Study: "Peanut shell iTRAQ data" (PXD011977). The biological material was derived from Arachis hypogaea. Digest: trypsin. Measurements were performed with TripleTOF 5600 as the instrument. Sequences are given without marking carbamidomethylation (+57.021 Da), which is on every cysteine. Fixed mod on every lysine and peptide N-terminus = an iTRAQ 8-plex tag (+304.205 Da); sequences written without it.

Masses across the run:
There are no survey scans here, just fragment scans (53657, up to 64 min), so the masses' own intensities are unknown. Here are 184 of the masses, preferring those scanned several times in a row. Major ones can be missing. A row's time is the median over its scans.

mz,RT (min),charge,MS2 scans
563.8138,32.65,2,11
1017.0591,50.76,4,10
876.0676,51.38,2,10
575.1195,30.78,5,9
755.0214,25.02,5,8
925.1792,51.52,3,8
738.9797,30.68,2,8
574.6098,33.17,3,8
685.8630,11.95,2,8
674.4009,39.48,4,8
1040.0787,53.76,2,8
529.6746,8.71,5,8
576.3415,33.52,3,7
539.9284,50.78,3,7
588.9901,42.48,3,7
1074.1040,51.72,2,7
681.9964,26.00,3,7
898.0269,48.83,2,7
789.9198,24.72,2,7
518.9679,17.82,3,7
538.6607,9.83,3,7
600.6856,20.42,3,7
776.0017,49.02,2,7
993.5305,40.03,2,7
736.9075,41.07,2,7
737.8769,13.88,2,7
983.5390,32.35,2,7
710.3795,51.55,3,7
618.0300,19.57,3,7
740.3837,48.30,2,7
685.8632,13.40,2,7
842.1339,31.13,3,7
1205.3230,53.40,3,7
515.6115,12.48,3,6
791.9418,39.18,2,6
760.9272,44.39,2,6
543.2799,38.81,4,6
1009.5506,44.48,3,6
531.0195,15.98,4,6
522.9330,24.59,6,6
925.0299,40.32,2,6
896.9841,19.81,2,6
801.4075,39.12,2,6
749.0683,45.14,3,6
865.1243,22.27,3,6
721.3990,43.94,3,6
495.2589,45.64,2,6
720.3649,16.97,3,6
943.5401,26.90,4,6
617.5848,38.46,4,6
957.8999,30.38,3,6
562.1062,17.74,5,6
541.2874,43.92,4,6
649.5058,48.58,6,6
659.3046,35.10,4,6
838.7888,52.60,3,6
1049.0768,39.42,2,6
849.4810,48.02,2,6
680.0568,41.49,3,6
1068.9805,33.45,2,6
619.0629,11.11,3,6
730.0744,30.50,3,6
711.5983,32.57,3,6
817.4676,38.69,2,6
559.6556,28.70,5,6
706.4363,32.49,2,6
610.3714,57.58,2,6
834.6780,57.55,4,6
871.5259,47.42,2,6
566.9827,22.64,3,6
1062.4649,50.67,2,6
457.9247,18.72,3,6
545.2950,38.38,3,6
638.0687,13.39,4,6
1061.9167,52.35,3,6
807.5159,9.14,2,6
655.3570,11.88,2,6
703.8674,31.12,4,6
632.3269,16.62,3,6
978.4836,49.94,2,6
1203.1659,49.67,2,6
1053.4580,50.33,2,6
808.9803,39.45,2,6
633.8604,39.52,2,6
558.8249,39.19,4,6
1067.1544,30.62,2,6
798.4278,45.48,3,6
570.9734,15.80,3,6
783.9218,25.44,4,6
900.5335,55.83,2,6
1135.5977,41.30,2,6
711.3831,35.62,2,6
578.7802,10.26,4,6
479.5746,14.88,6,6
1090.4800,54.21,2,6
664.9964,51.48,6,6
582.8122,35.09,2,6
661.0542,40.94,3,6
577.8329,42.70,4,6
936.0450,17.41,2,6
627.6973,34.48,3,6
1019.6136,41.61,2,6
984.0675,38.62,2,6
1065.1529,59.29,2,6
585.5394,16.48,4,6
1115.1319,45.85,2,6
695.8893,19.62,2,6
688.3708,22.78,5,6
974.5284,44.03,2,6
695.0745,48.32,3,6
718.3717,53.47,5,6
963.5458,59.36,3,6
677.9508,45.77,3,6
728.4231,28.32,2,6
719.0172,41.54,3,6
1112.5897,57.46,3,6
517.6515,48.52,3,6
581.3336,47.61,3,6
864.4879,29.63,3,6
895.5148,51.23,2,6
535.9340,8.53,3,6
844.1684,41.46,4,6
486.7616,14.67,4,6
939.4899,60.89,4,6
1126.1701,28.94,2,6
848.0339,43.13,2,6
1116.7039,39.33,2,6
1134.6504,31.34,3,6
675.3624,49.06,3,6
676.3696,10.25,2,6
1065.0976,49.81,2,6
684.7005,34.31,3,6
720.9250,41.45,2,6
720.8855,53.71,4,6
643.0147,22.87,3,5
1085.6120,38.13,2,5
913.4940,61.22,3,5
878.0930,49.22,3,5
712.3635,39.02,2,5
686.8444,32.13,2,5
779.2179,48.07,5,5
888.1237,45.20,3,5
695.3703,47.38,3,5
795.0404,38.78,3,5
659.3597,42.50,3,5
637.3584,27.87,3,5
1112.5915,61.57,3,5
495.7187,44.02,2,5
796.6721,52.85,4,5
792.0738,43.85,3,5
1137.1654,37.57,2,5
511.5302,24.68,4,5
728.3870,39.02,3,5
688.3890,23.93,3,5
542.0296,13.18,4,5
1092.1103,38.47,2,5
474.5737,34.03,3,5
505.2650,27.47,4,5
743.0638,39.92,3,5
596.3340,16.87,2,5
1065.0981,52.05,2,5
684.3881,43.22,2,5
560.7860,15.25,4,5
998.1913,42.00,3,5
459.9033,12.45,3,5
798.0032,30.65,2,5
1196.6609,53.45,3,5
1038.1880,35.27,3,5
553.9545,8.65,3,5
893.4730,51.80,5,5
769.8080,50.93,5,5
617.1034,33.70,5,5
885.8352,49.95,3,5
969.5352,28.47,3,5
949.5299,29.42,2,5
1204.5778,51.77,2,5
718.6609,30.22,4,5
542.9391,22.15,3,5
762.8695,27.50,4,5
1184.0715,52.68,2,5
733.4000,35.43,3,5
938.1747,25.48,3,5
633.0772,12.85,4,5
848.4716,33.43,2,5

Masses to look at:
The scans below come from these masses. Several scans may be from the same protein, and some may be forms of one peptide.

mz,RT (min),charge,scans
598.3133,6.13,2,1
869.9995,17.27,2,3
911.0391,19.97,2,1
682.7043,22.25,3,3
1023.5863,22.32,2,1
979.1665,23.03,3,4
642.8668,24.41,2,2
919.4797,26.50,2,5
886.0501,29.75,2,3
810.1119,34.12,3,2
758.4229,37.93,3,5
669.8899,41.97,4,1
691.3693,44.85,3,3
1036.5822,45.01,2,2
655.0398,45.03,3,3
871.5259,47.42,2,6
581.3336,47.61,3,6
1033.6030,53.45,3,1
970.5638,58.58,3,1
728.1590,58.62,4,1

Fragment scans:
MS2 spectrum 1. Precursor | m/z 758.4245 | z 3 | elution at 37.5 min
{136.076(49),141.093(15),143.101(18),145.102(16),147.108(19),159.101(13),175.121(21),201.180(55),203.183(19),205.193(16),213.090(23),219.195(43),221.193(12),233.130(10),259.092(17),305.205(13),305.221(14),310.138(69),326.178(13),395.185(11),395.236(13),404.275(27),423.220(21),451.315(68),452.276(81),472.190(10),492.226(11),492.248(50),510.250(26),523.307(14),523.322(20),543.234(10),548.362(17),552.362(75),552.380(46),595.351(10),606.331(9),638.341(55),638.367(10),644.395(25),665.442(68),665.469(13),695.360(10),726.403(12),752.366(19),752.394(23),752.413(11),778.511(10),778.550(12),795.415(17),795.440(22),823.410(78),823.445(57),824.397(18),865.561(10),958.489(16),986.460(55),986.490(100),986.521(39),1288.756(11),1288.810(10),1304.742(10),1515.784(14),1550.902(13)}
Annotated peaks:
  136.076 imm Y
  310.138 PPD internal
  423.220 PPDL internal
  451.315 y1
  452.276 b1
  510.250 PPDLS internal
  523.322 b2
  552.362 y2
  638.341 b3
  644.395 y9 2+
  665.442 y3
  695.360 b4
  752.394 b5
  752.413 prec-H2O 3+
  823.410 b6
  865.561 y5
  958.489 a7
  986.490 b7
Possible peptides:
1. FAN[+0.9840]GGAYPPDLSLITK (99%)

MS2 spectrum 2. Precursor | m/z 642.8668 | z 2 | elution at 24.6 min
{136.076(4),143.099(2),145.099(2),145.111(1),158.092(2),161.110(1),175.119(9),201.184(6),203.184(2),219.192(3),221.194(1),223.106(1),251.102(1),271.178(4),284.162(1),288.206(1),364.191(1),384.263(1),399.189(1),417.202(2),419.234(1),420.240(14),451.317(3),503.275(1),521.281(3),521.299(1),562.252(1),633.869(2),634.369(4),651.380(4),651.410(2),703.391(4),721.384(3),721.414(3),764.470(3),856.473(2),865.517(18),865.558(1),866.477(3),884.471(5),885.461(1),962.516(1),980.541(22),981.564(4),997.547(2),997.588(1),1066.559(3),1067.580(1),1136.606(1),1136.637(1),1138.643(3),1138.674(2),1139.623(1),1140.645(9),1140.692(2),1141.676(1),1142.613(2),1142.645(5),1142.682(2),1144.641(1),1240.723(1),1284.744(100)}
Annotated peaks:
  136.076 imm Y
  158.092 y1-NH3
  175.119 y1
  271.178 y2-NH3
  288.206 y2
  384.263 y3-NH3
  420.240 b1
  503.275 b2-H2O
  521.281 b2
  633.869 prec-H2O 2+
  634.369 b3
  651.380 y5
  703.391 b4-H2O
  721.414 b4
  764.470 y6
  856.473 a5
  865.517 y7
  884.471 b5
  997.547 b6
  1284.744 prec
Possible peptides:
1. DTISYILR (99%)

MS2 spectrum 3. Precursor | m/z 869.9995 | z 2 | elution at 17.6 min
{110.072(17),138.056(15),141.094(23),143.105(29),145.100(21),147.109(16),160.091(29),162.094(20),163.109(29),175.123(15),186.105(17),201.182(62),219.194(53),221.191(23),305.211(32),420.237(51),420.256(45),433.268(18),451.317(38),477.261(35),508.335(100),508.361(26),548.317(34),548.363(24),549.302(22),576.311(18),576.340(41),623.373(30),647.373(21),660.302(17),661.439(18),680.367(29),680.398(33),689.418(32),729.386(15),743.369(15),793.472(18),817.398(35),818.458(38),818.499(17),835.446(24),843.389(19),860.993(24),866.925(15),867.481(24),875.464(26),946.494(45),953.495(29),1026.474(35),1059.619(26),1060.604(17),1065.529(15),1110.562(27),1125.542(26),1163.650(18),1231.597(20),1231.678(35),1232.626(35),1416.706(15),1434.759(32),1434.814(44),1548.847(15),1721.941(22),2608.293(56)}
Annotated peaks:
  305.211 intact tag
  420.237 b1
  451.317 y1
  477.261 b2
  508.335 y2
  576.340 b3
  623.373 y3
  680.398 y4
  689.418 b4
  793.472 y5
  818.458 b5
  860.993 prec-H2O 2+
  1059.619 b7
  1163.650 y8
Possible peptides:
1. DGVLEQIGN[+0.9840]GK (99%)

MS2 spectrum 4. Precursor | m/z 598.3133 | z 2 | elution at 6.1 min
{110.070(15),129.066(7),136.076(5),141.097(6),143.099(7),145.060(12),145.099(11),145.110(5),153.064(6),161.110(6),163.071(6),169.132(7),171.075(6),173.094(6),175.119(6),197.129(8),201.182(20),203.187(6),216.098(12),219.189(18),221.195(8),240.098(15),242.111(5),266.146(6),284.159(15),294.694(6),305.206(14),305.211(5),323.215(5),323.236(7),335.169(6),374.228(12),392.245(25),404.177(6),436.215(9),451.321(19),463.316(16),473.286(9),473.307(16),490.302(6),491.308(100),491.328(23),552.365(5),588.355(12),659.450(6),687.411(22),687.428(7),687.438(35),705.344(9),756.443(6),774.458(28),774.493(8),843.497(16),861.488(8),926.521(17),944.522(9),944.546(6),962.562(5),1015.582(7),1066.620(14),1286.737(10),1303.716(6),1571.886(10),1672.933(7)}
Annotated peaks:
  129.066 AG internal
  145.060 y2-H2O
  163.071 y2
  169.132 VP-CO internal
  197.129 VP internal
  216.098 y3-H2O
  266.146 PVS-H2O internal
  284.159 PVS internal
  305.211 intact tag
  392.245 b1
  404.177 y5-H2O
  463.316 a2
  473.307 b2-H2O
  491.308 b2
  588.355 b3
  687.438 b4
  705.344 y8
  756.443 b5-H2O
  774.458 b5
  843.497 b6-H2O
  861.488 b6
  944.546 b7-H2O
  962.562 b7
  1015.582 b8-H2O
Possible peptides:
1. SVPVSSTAGS (99%)

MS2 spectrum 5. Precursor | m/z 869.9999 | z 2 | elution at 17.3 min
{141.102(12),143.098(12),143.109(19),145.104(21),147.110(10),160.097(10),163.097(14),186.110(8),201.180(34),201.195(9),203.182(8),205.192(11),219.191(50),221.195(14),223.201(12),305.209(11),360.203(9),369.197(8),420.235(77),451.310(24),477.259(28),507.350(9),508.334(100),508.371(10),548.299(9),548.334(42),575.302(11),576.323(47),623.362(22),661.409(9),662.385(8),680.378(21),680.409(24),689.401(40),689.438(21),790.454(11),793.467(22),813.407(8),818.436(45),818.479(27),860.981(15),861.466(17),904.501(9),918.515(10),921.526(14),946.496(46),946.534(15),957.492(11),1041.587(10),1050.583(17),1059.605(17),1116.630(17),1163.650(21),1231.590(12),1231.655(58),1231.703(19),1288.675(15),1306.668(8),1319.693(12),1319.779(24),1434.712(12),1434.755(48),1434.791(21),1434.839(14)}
Same precursor as scan 3 and at about the same time. The peaks in common include that scan's b1, b2, b7, y1, y2, y3, y5 and y8.
Annotated peaks:
  305.209 intact tag
  420.235 b1
  451.310 y1
  477.259 b2
  508.334 y2
  548.334 a3
  576.323 b3
  623.362 y3
  680.378 y4
  689.401 b4
  790.454 a5
  793.467 y5
  818.436 b5
  860.981 prec-H2O 2+
  861.466 prec-NH3 2+
  904.501 y6-NH3
  918.515 a6
  921.526 y6
  946.496 b6
  1041.587 b7-H2O
  1050.583 y7
  1059.605 b7
  1116.630 b8
  1163.650 y8
  1231.655 b9
  1288.675 b10
Possible peptides:
1. DGVLEQIGN[+0.9840]GK (99%)

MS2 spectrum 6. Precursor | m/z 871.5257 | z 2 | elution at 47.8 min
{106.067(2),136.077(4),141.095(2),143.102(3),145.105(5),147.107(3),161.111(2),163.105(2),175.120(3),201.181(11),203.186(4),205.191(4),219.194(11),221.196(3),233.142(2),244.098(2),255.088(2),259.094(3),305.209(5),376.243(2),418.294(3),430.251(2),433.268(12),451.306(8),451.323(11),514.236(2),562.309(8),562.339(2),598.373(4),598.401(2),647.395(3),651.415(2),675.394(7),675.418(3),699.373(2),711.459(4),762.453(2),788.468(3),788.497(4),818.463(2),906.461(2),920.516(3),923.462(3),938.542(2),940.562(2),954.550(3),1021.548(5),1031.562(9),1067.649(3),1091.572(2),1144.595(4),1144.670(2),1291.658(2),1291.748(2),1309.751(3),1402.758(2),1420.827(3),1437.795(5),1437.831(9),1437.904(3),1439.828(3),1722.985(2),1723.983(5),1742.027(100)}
Annotated peaks:
  305.209 intact tag
  433.268 b1
  451.323 y1
  562.309 b2
  598.373 y2
  647.395 a3
  675.394 b3
  711.459 y3
  788.468 b4
  954.550 y5
  1031.562 b6
  1067.649 y6
  1144.670 b7
  1291.748 y8-H2O
  1309.751 y8
  1742.027 prec
Possible peptides:
1. QELIQDLFK (99%)

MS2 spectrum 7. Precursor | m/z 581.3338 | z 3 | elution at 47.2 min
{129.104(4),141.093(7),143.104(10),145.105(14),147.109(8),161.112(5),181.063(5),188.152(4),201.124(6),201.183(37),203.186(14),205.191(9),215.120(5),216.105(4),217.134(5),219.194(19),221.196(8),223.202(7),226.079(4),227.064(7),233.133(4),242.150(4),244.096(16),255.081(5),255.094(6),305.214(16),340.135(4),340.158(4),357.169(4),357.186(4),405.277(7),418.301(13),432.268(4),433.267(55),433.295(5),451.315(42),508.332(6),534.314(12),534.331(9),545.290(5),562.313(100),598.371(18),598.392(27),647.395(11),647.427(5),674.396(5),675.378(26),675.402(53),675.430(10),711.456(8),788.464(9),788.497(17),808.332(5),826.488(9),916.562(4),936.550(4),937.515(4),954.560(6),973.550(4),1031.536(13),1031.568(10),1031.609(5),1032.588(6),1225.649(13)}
Same neutral mass as scan 6, in a different charge state. The peaks in common include scan 6's b1, b2, b3, b6, y1, y3 and y5.
Annotated peaks:
  242.150 IQ internal
  305.214 intact tag
  405.277 a1
  433.267 b1
  451.315 y1
  534.314 a2
  534.331 y6 2+
  545.290 b2-NH3
  562.313 b2
  598.392 y2
  647.395 a3
  675.402 b3
  711.456 y3
  788.497 b4
  826.488 y4
  936.550 y5-H2O
  937.515 y5-NH3
  954.560 y5
  1031.568 b6
Possible peptides:
1. QELIQDLFK (99%)

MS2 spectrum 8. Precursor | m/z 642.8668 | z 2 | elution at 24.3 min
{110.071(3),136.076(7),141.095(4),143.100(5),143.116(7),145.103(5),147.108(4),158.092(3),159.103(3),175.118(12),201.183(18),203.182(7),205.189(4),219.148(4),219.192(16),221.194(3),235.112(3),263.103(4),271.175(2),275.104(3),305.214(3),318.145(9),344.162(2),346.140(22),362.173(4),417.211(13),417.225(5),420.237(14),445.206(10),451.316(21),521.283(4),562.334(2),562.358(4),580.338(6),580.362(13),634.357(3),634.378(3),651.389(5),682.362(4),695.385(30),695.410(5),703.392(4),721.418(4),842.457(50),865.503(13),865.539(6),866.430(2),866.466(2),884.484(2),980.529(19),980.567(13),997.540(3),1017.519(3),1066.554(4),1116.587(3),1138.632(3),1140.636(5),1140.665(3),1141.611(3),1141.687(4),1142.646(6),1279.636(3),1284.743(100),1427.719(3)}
Same precursor as scan 2 and at about the same time. Recurring here: that scan's b1, b2, b3, b5, b6, y1, y5 and y7.
Annotated peaks:
  136.076 imm Y
  158.092 y1-NH3
  175.118 y1
  271.175 y2-NH3
  305.214 intact tag
  420.237 b1
  521.283 b2
  634.357 prec-NH3 2+
  634.378 b3
  651.389 y5
  703.392 b4-H2O
  865.503 y7
  866.466 b5-H2O
  884.484 b5
  997.540 b6
  1284.743 prec
Possible peptides:
1. DTISYILR (90%)

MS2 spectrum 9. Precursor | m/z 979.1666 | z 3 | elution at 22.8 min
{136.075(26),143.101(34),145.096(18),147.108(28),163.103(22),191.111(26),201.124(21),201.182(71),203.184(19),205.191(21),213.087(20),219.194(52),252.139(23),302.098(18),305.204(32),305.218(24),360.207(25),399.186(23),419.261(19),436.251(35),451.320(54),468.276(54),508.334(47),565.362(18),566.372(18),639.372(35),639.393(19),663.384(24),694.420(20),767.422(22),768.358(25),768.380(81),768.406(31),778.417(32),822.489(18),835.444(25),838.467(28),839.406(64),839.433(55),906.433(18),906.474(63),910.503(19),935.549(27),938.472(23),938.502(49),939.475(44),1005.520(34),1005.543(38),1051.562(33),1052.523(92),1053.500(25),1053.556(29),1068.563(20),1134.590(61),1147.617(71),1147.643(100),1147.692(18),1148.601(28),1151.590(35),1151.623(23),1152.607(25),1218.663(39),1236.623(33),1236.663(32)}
Annotated peaks:
  136.075 imm Y
  302.098 EDG internal
  436.251 b1
  451.320 y1
  508.334 y2
  639.372 y3
  663.384 b3
  778.417 b4
  835.444 b5
  838.467 y5
  906.474 b6
  1005.543 b7
  1051.562 y7-NH3
  1068.563 y7
  1134.590 b8
  1218.663 y9-H2O
  1236.663 y9
Possible peptides:
1. MLNDGAVEYEDGTPATEAQMGK (99%)

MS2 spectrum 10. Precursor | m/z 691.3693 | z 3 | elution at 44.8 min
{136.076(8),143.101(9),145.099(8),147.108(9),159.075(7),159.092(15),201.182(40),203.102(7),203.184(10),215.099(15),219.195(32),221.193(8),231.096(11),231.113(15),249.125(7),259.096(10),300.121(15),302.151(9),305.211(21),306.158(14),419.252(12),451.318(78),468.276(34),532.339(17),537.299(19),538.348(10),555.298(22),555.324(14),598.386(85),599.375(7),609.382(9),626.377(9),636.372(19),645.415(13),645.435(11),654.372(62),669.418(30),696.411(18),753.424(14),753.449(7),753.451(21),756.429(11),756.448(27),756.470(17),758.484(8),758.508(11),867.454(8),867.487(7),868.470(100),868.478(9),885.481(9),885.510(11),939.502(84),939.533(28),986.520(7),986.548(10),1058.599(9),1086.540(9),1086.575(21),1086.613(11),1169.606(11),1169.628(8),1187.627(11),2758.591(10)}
Annotated peaks:
  136.076 imm Y
  159.075 SA internal
  203.102 TE-CO internal
  231.096 TE internal
  231.113 FT-H2O internal
  249.125 FT internal
  305.211 intact tag
  451.318 y1
  468.276 b1
  537.299 b2-H2O
  555.298 b2
  598.386 y2
  626.377 a3
  636.372 b3-H2O
  654.372 b3
  669.418 y3
  753.449 b4
  756.448 y4
  867.487 y5-H2O
  868.470 b5
  885.510 y5
  939.502 b6
  986.548 y6
  1086.575 b7
  1169.606 b8-H2O
  1187.627 b8
Possible peptides:
1. YSVVDAFTESAFK (99%)

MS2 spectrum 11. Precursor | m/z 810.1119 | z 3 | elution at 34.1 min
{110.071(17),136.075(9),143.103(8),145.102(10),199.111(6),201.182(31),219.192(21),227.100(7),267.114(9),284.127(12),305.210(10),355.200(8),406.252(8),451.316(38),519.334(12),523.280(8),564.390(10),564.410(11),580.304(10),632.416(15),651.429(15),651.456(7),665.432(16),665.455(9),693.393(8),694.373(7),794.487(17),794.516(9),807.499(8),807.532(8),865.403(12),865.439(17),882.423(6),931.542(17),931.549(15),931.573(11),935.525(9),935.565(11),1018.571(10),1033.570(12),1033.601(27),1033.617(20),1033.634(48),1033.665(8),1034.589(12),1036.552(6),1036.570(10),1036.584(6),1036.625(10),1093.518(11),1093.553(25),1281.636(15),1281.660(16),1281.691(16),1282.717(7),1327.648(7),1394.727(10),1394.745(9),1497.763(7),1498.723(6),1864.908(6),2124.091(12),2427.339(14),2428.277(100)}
Annotated peaks:
  110.071 imm H
  305.210 intact tag
  451.316 y1
  523.280 b2
  564.410 y2
  580.304 b3
  665.455 y3
  693.393 b4
  794.487 y4
  865.439 b6
  882.423 b14 2+
  931.549 y5
  1093.553 b8
  1327.648 b10
  1497.763 b12
  1864.908 b15
Possible peptides:
1. SMGLGDLDFSAVHETLK (99%)
Likely co-fragmented peptide: TILSSETMNIPEGVSIK (3+), giving y3 651.429, y7 1033.617, b7 1036.584, b9 1281.660, b10 1394.745

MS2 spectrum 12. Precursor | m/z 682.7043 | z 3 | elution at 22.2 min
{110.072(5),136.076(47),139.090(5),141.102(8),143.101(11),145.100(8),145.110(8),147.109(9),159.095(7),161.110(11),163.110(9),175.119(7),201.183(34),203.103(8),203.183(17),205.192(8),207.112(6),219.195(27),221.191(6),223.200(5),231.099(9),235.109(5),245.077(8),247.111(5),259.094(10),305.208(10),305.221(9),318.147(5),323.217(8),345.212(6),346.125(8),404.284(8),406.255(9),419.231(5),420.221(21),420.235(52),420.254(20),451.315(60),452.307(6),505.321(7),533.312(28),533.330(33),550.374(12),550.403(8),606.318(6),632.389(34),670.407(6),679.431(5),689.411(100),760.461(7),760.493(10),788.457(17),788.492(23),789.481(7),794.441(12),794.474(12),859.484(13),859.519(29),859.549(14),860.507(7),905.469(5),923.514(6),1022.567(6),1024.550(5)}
Annotated peaks:
  136.076 imm Y
  203.103 TE-CO internal
  207.112 AY-CO internal
  231.099 TE internal
  235.109 AY internal
  245.077 ED internal
  346.125 TED internal
  420.235 b1
  451.315 y1
  505.321 a2
  533.330 b2
  632.389 b3
  679.431 y3
  689.411 b4
  788.492 b5
  794.441 y4
  859.519 b6
  923.514 y5
  1022.567 b7
  1024.550 y6
Possible peptides:
1. DLVGVAYTEDEVK (99%)

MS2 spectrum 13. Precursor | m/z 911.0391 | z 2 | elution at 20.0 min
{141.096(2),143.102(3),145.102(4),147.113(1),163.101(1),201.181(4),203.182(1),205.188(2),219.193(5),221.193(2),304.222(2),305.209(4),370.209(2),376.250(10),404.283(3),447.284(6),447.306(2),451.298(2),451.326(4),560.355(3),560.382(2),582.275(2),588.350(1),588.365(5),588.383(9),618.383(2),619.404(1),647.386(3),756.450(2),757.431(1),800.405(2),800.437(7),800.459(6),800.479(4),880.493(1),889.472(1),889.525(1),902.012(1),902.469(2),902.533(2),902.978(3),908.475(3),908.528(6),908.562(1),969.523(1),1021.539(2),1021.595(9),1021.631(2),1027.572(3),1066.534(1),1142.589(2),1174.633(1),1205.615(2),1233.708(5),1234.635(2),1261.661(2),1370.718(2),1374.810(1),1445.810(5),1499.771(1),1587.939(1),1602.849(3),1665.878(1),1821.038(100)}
Annotated peaks:
  376.250 b1
  447.284 b2
  451.326 y1
  560.382 b3
  588.383 y2
  800.459 y4
  902.012 prec-H2O 2+
  908.528 b6
  1021.595 b7
  1027.572 y6
  1174.633 y7
  1261.661 y8
  1370.718 b10
  1445.810 y10
  1821.038 prec
Possible peptides:
1. AALSFNIPDHK (99%)

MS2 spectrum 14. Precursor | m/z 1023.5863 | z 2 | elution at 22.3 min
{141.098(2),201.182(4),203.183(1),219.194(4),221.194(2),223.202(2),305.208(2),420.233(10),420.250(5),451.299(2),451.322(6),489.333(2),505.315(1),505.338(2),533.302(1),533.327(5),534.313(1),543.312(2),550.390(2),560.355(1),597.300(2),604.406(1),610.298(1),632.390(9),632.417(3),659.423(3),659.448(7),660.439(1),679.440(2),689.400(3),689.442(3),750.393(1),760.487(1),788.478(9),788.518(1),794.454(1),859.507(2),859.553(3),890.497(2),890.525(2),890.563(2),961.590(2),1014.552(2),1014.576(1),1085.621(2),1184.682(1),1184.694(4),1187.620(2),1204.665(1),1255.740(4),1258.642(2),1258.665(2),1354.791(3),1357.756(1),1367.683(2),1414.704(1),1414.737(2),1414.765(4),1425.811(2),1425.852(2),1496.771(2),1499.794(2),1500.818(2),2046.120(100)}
Same neutral mass as scan 12, in a different charge state and at about the same time. The peaks in common include that scan's b1, b2, b3, b5, b6, y1, y3 and y4.
Annotated peaks:
  420.233 b1
  451.322 y1
  505.338 a2
  533.327 b2
  550.390 y2
  604.406 a3
  632.390 b3
  679.440 y3
  760.487 a5
  788.478 b5
  794.454 y4
  859.507 b6
  1014.552 prec-H2O 2+
  1187.620 y7
  1258.642 y8
  1367.683 b10
  1414.737 y10
  1496.771 b11
  2046.120 prec
Possible peptides:
1. DLVGVAYTEDEVK (99%)

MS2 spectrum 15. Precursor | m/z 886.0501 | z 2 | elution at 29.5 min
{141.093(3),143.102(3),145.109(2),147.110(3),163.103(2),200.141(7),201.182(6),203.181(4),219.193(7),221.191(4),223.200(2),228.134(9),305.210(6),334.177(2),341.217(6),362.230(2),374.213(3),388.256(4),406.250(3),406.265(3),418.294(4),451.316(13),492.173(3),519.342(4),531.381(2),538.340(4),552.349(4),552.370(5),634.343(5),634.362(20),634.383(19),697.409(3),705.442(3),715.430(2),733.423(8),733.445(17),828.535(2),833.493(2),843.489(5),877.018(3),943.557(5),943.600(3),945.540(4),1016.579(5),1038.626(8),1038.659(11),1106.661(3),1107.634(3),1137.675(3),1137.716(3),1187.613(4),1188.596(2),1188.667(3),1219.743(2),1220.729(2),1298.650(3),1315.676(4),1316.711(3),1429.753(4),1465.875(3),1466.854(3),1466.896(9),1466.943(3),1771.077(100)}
Annotated peaks:
  374.213 PIY internal
  406.265 b1
  451.316 y1
  519.342 b2
  552.370 y2
  634.362 b3
  715.430 b4-H2O
  733.445 b4
  828.535 y4
  943.600 b6
  1038.659 y6
  1106.661 b7
  1137.716 y7
  1219.743 b8
Possible peptides:
1. TLDVPIYITK (99%)

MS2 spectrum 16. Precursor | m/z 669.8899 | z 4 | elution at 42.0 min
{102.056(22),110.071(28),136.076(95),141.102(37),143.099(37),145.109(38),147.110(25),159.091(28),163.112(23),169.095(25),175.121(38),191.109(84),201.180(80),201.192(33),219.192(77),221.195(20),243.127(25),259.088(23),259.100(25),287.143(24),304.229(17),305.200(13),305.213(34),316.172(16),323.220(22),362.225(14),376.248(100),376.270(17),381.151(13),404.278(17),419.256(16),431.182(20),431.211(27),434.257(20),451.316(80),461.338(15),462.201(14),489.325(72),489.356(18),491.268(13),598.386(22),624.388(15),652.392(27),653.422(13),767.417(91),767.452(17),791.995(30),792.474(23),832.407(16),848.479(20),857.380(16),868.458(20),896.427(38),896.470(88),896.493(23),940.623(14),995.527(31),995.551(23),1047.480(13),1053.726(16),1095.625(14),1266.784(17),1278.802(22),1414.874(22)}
Annotated peaks:
  102.056 imm E
  136.076 imm Y
  305.213 intact tag
  376.248 b1
  451.316 y1
  461.338 a2
  489.325 b2
  624.388 a3
  652.392 b3
  767.417 b4
  791.995 y9 2+
  896.470 b5
  940.623 y3
  995.527 b6
  1053.726 y4
  1414.874 y7
Possible peptides:
1. ALYDEVVPAFDVLGKK (99%)

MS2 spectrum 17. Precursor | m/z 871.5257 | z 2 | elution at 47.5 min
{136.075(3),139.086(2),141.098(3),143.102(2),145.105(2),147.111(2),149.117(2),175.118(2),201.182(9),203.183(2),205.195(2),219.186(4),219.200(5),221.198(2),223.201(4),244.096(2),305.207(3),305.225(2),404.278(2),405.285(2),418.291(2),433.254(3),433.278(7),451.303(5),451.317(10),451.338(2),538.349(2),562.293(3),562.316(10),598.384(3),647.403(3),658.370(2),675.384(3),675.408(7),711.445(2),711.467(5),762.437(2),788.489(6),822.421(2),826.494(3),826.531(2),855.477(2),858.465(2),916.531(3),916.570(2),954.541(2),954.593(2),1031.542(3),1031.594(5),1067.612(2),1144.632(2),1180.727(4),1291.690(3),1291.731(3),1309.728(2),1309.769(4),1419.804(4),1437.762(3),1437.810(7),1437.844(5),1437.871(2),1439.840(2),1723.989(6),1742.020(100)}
The same precursor as scan 6 and at about the same time. Shared peaks include that scan's b1, b2, b3, y1, y2, y3, y5 and y8.
Annotated peaks:
  433.278 b1
  451.317 y1
  562.316 b2
  598.384 y2
  647.403 a3
  658.370 b3-NH3
  675.408 b3
  711.467 y3
  788.489 b4
  826.494 y4
  916.531 b5
  954.541 y5
  1144.632 b7
  1180.727 y7
  1291.731 b8
  1309.769 y8
  1742.020 prec
Possible peptides:
1. QELIQDLFK (99%)

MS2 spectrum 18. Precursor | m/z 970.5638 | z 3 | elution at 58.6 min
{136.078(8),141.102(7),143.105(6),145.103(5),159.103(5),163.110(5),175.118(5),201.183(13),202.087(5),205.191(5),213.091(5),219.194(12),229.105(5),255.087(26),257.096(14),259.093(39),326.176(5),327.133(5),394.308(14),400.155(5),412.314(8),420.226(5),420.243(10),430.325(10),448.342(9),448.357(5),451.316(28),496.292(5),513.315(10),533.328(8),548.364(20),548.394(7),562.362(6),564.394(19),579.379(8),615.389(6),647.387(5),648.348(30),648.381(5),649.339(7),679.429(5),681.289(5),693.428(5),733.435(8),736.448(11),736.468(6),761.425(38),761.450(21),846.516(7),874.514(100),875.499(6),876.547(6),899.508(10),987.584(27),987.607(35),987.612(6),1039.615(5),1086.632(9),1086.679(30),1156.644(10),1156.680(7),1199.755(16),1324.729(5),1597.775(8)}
Annotated peaks:
  136.078 imm Y
  420.243 b1
  451.316 y1
  533.328 b2
  564.394 y2
  648.348 b3
  679.429 y3
  733.435 a4
  736.448 y4
  761.425 b4
  846.516 a5
  874.514 b5
  899.508 y5
  987.607 b6
  1086.679 b7
  1156.644 y8
  1199.755 b8
  1597.775 y12
Possible peptides:
1. DLDLLIVILPDNN[+0.9840]GSLYGDLK (50%)
2. DLDLLIVILPDNNGSLYGDLK at M+1 (30%)
3. DLDLLIVILPDN[+0.9840]NGSLYGDLK (10%)
Either deamidation, or the instrument picked a heavier isotope.

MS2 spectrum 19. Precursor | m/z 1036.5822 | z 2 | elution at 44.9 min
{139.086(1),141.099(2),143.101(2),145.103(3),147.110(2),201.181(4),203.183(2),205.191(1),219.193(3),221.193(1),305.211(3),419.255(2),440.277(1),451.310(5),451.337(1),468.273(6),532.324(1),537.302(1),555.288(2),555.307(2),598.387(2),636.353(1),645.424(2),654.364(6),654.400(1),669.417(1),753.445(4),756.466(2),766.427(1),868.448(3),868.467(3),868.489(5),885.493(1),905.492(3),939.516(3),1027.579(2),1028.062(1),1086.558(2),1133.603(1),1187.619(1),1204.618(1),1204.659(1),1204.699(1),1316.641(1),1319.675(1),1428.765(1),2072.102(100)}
Same neutral mass as scan 10, in a different charge state and at about the same time. Recurring here: scan 10's b6, b7, b8, y1, y2, y3, y4 and y5.
Annotated peaks:
  305.211 intact tag
  440.277 a1
  451.310 y1
  468.273 b1
  537.302 b2-H2O
  555.307 b2
  598.387 y2
  636.353 b3-H2O
  654.364 b3
  669.417 y3
  753.445 b4
  756.466 y4
  868.467 b5
  885.493 y5
  939.516 b6
  1028.062 prec-NH3 2+
  1086.558 b7
  1133.603 y7
  1187.619 b8
  1204.659 y8
  1316.641 b9
  1319.675 y9
  2072.102 prec
Possible peptides:
1. YSVVDAFTESAFK (99%)

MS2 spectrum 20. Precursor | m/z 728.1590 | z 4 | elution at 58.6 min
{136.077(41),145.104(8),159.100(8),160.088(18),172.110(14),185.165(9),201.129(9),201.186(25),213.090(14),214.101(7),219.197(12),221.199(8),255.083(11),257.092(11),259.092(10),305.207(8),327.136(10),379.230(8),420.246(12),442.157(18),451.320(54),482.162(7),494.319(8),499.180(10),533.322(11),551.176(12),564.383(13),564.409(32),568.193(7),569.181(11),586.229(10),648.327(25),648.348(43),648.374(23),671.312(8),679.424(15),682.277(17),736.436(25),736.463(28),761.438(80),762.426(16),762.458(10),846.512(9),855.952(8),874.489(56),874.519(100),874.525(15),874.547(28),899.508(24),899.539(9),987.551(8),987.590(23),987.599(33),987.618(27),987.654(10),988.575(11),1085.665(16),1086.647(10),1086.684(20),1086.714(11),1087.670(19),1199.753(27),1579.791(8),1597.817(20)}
Annotated peaks:
  136.077 imm Y
  420.246 b1
  442.157 PDNN[+0.9840] internal
  451.320 y1
  499.180 PDNN[+0.9840]G internal
  533.322 b2
  564.409 y2
  648.348 b3
  679.424 y3
  736.463 y4
  761.438 b4
  855.952 y13 2+
  874.519 b5
  899.508 y5
  987.599 b6
  1086.684 b7
  1199.753 b8
  1579.791 y12-H2O
  1597.817 y12
Possible peptides:
1. DLDLLIVILPDNN[+0.9840]GSLYGDLK (75%)
2. DLDLLIVILPDN[+0.9840]NGSLYGDLK (15%)
Same sequence; the site is what is uncertain.

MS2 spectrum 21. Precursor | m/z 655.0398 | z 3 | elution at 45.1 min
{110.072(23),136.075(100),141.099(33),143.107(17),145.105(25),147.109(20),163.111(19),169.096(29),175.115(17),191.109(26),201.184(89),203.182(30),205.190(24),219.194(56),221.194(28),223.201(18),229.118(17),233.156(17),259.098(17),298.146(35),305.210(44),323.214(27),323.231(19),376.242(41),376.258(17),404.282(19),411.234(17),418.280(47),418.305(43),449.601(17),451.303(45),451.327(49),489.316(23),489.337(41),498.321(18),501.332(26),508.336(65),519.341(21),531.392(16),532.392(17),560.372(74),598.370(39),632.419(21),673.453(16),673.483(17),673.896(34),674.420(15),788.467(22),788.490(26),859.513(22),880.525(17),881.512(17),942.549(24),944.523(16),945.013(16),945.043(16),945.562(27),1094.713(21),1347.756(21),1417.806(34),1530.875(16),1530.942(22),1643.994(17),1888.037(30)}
Annotated peaks:
  136.075 imm Y
  451.327 y1
  489.337 b2
  560.372 b3
  673.453 b4
  788.490 b5
  859.513 b6
  942.549 b7-H2O
  1347.756 b10-H2O
Possible peptides:
1. AIAIDATEYIFK (99%)

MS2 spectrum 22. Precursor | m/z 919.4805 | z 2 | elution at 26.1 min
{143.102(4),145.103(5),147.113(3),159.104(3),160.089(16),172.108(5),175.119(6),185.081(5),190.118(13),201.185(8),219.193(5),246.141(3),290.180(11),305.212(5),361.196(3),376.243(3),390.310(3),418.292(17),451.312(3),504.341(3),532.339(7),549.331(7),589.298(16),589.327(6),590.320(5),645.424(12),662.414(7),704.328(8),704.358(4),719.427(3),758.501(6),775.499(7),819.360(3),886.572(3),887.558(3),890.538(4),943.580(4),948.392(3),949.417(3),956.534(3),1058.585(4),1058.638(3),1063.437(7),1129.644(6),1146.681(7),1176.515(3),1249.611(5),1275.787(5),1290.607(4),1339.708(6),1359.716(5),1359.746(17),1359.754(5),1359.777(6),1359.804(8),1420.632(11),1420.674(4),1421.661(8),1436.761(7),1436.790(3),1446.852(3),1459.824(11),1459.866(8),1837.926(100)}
Annotated peaks:
  175.119 y1
  305.212 intact tag
  418.292 b1
  549.331 b2
  589.298 y6
  662.414 b3
  704.328 y7
  775.499 b4
  819.360 y8
  890.538 b5
  948.392 y9
  1063.437 y10
  1176.515 y11
  1249.611 b8
  1420.632 y13
Possible peptides:
1. IMLIDEDDGTGAQR (99%)

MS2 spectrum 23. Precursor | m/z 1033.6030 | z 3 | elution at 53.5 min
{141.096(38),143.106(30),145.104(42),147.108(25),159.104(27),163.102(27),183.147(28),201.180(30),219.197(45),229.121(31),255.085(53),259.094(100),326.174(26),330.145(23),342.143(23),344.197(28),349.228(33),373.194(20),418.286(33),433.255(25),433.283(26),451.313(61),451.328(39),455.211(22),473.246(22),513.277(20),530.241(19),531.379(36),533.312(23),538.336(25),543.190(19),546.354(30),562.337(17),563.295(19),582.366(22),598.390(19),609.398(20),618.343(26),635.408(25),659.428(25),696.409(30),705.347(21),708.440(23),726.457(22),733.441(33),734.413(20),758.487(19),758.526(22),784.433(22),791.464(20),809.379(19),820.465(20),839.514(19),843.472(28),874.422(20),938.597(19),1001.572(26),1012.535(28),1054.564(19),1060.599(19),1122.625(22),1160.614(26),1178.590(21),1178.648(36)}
Annotated peaks:
  531.379 b2
  598.390 y2
  708.440 y3-H2O
  726.457 y3
  733.441 b4
  839.514 y4
  938.597 y5
  1160.614 b8-H2O
Possible peptides:
1. LLSDETQSIEQAGLANSVVIQKF (90%)

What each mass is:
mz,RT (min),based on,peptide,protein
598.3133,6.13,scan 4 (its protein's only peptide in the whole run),SVPVSSTAGS,MPN domain-containing protein (A0A445C5K9) (rests on one peptide)
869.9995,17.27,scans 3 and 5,DGVLEQIGN[+0.9840]GK,Glyoxylate/succinic semialdehyde reductase (A0A445EID0)
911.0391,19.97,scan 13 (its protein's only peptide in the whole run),AALSFNIPDHK,Mitochondrial outer membrane protein porin (A0A445ENH5) (rests on one peptide)
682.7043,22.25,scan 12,DLVGVAYTEDEVK,Cytochrome c domain-containing protein (A0A445B1W5)
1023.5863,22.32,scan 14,DLVGVAYTEDEVK,Cytochrome c domain-containing protein (A0A445B1W5)
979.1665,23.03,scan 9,MLNDGAVEYEDGTPATEAQMGK,Cytochrome c domain-containing protein (A0A445B1W5)
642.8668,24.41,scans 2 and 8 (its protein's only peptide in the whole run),DTISYILR,Uncharacterized protein (A0A445D4P0) (rests on one peptide)
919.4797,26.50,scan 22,IMLIDEDDGTGAQR,Protein argonaute (A0A445D151)
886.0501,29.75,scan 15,TLDVPIYITK,Coatomer subunit alpha (A0A445BY27)
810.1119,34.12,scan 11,SMGLGDLDFSAVHETLK,Glyoxylate/succinic semialdehyde reductase (A0A445EID0)
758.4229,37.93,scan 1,FAN[+0.9840]GGAYPPDLSLITK,Cytochrome c domain-containing protein (A0A445B1W5)
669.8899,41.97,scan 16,ALYDEVVPAFDVLGKK,Glyoxylate/succinic semialdehyde reductase (A0A445EID0)
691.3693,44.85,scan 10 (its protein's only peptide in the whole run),YSVVDAFTESAFK,Isomerase (A0A444YGX7) (rests on one peptide)
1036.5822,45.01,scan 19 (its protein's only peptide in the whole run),YSVVDAFTESAFK,Isomerase (A0A444YGX7) (rests on one peptide)
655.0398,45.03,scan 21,AIAIDATEYIFK,Coatomer subunit alpha (A0A445BY27)
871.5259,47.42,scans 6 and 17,QELIQDLFK,Protein argonaute (A0A445D151)
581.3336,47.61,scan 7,QELIQDLFK,Protein argonaute (A0A445D151)
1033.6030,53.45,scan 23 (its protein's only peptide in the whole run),LLSDETQSIEQAGLANSVVIQKF,UBX domain-containing protein (A0A445AXX4) (rests on one peptide)
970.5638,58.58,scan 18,DLDLLIVILPDNN[+0.9840]GSLYGDLK (uncertain),Protein argonaute (A0A445D151)
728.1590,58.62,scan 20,DLDLLIVILPDNN[+0.9840]GSLYGDLK (site uncertain),Protein argonaute (A0A445D151)

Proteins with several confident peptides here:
- Scans 1, 9, 12 and 14: 3 peptides of Cytochrome c domain-containing protein (Ahy_A10g047207, A0A445B1W5). These scans cover residues 113-125, 166-181 and 226-247 of its 304 residues.
- Scans 3, 5, 11 and 16: 3 peptides of Glyoxylate/succinic semialdehyde reductase (Ahy_A02g009788, A0A445EID0). These scans cover residues 78-88, 141-156 and 269-285 of its 291 residues.
- Scans 6, 7, 17, 18, 20 and 22: 3 peptides of Protein argonaute (Ahy_A05g022602, A0A445D151). These scans cover residues 279-292, 682-702 and 809-817 of its 1057 residues.
- Scans 15 and 21: 2 peptides of Coatomer subunit alpha (Ahy_A08g040049, A0A445BY27). These scans cover residues 566-575 and 592-603 of its 1219 residues.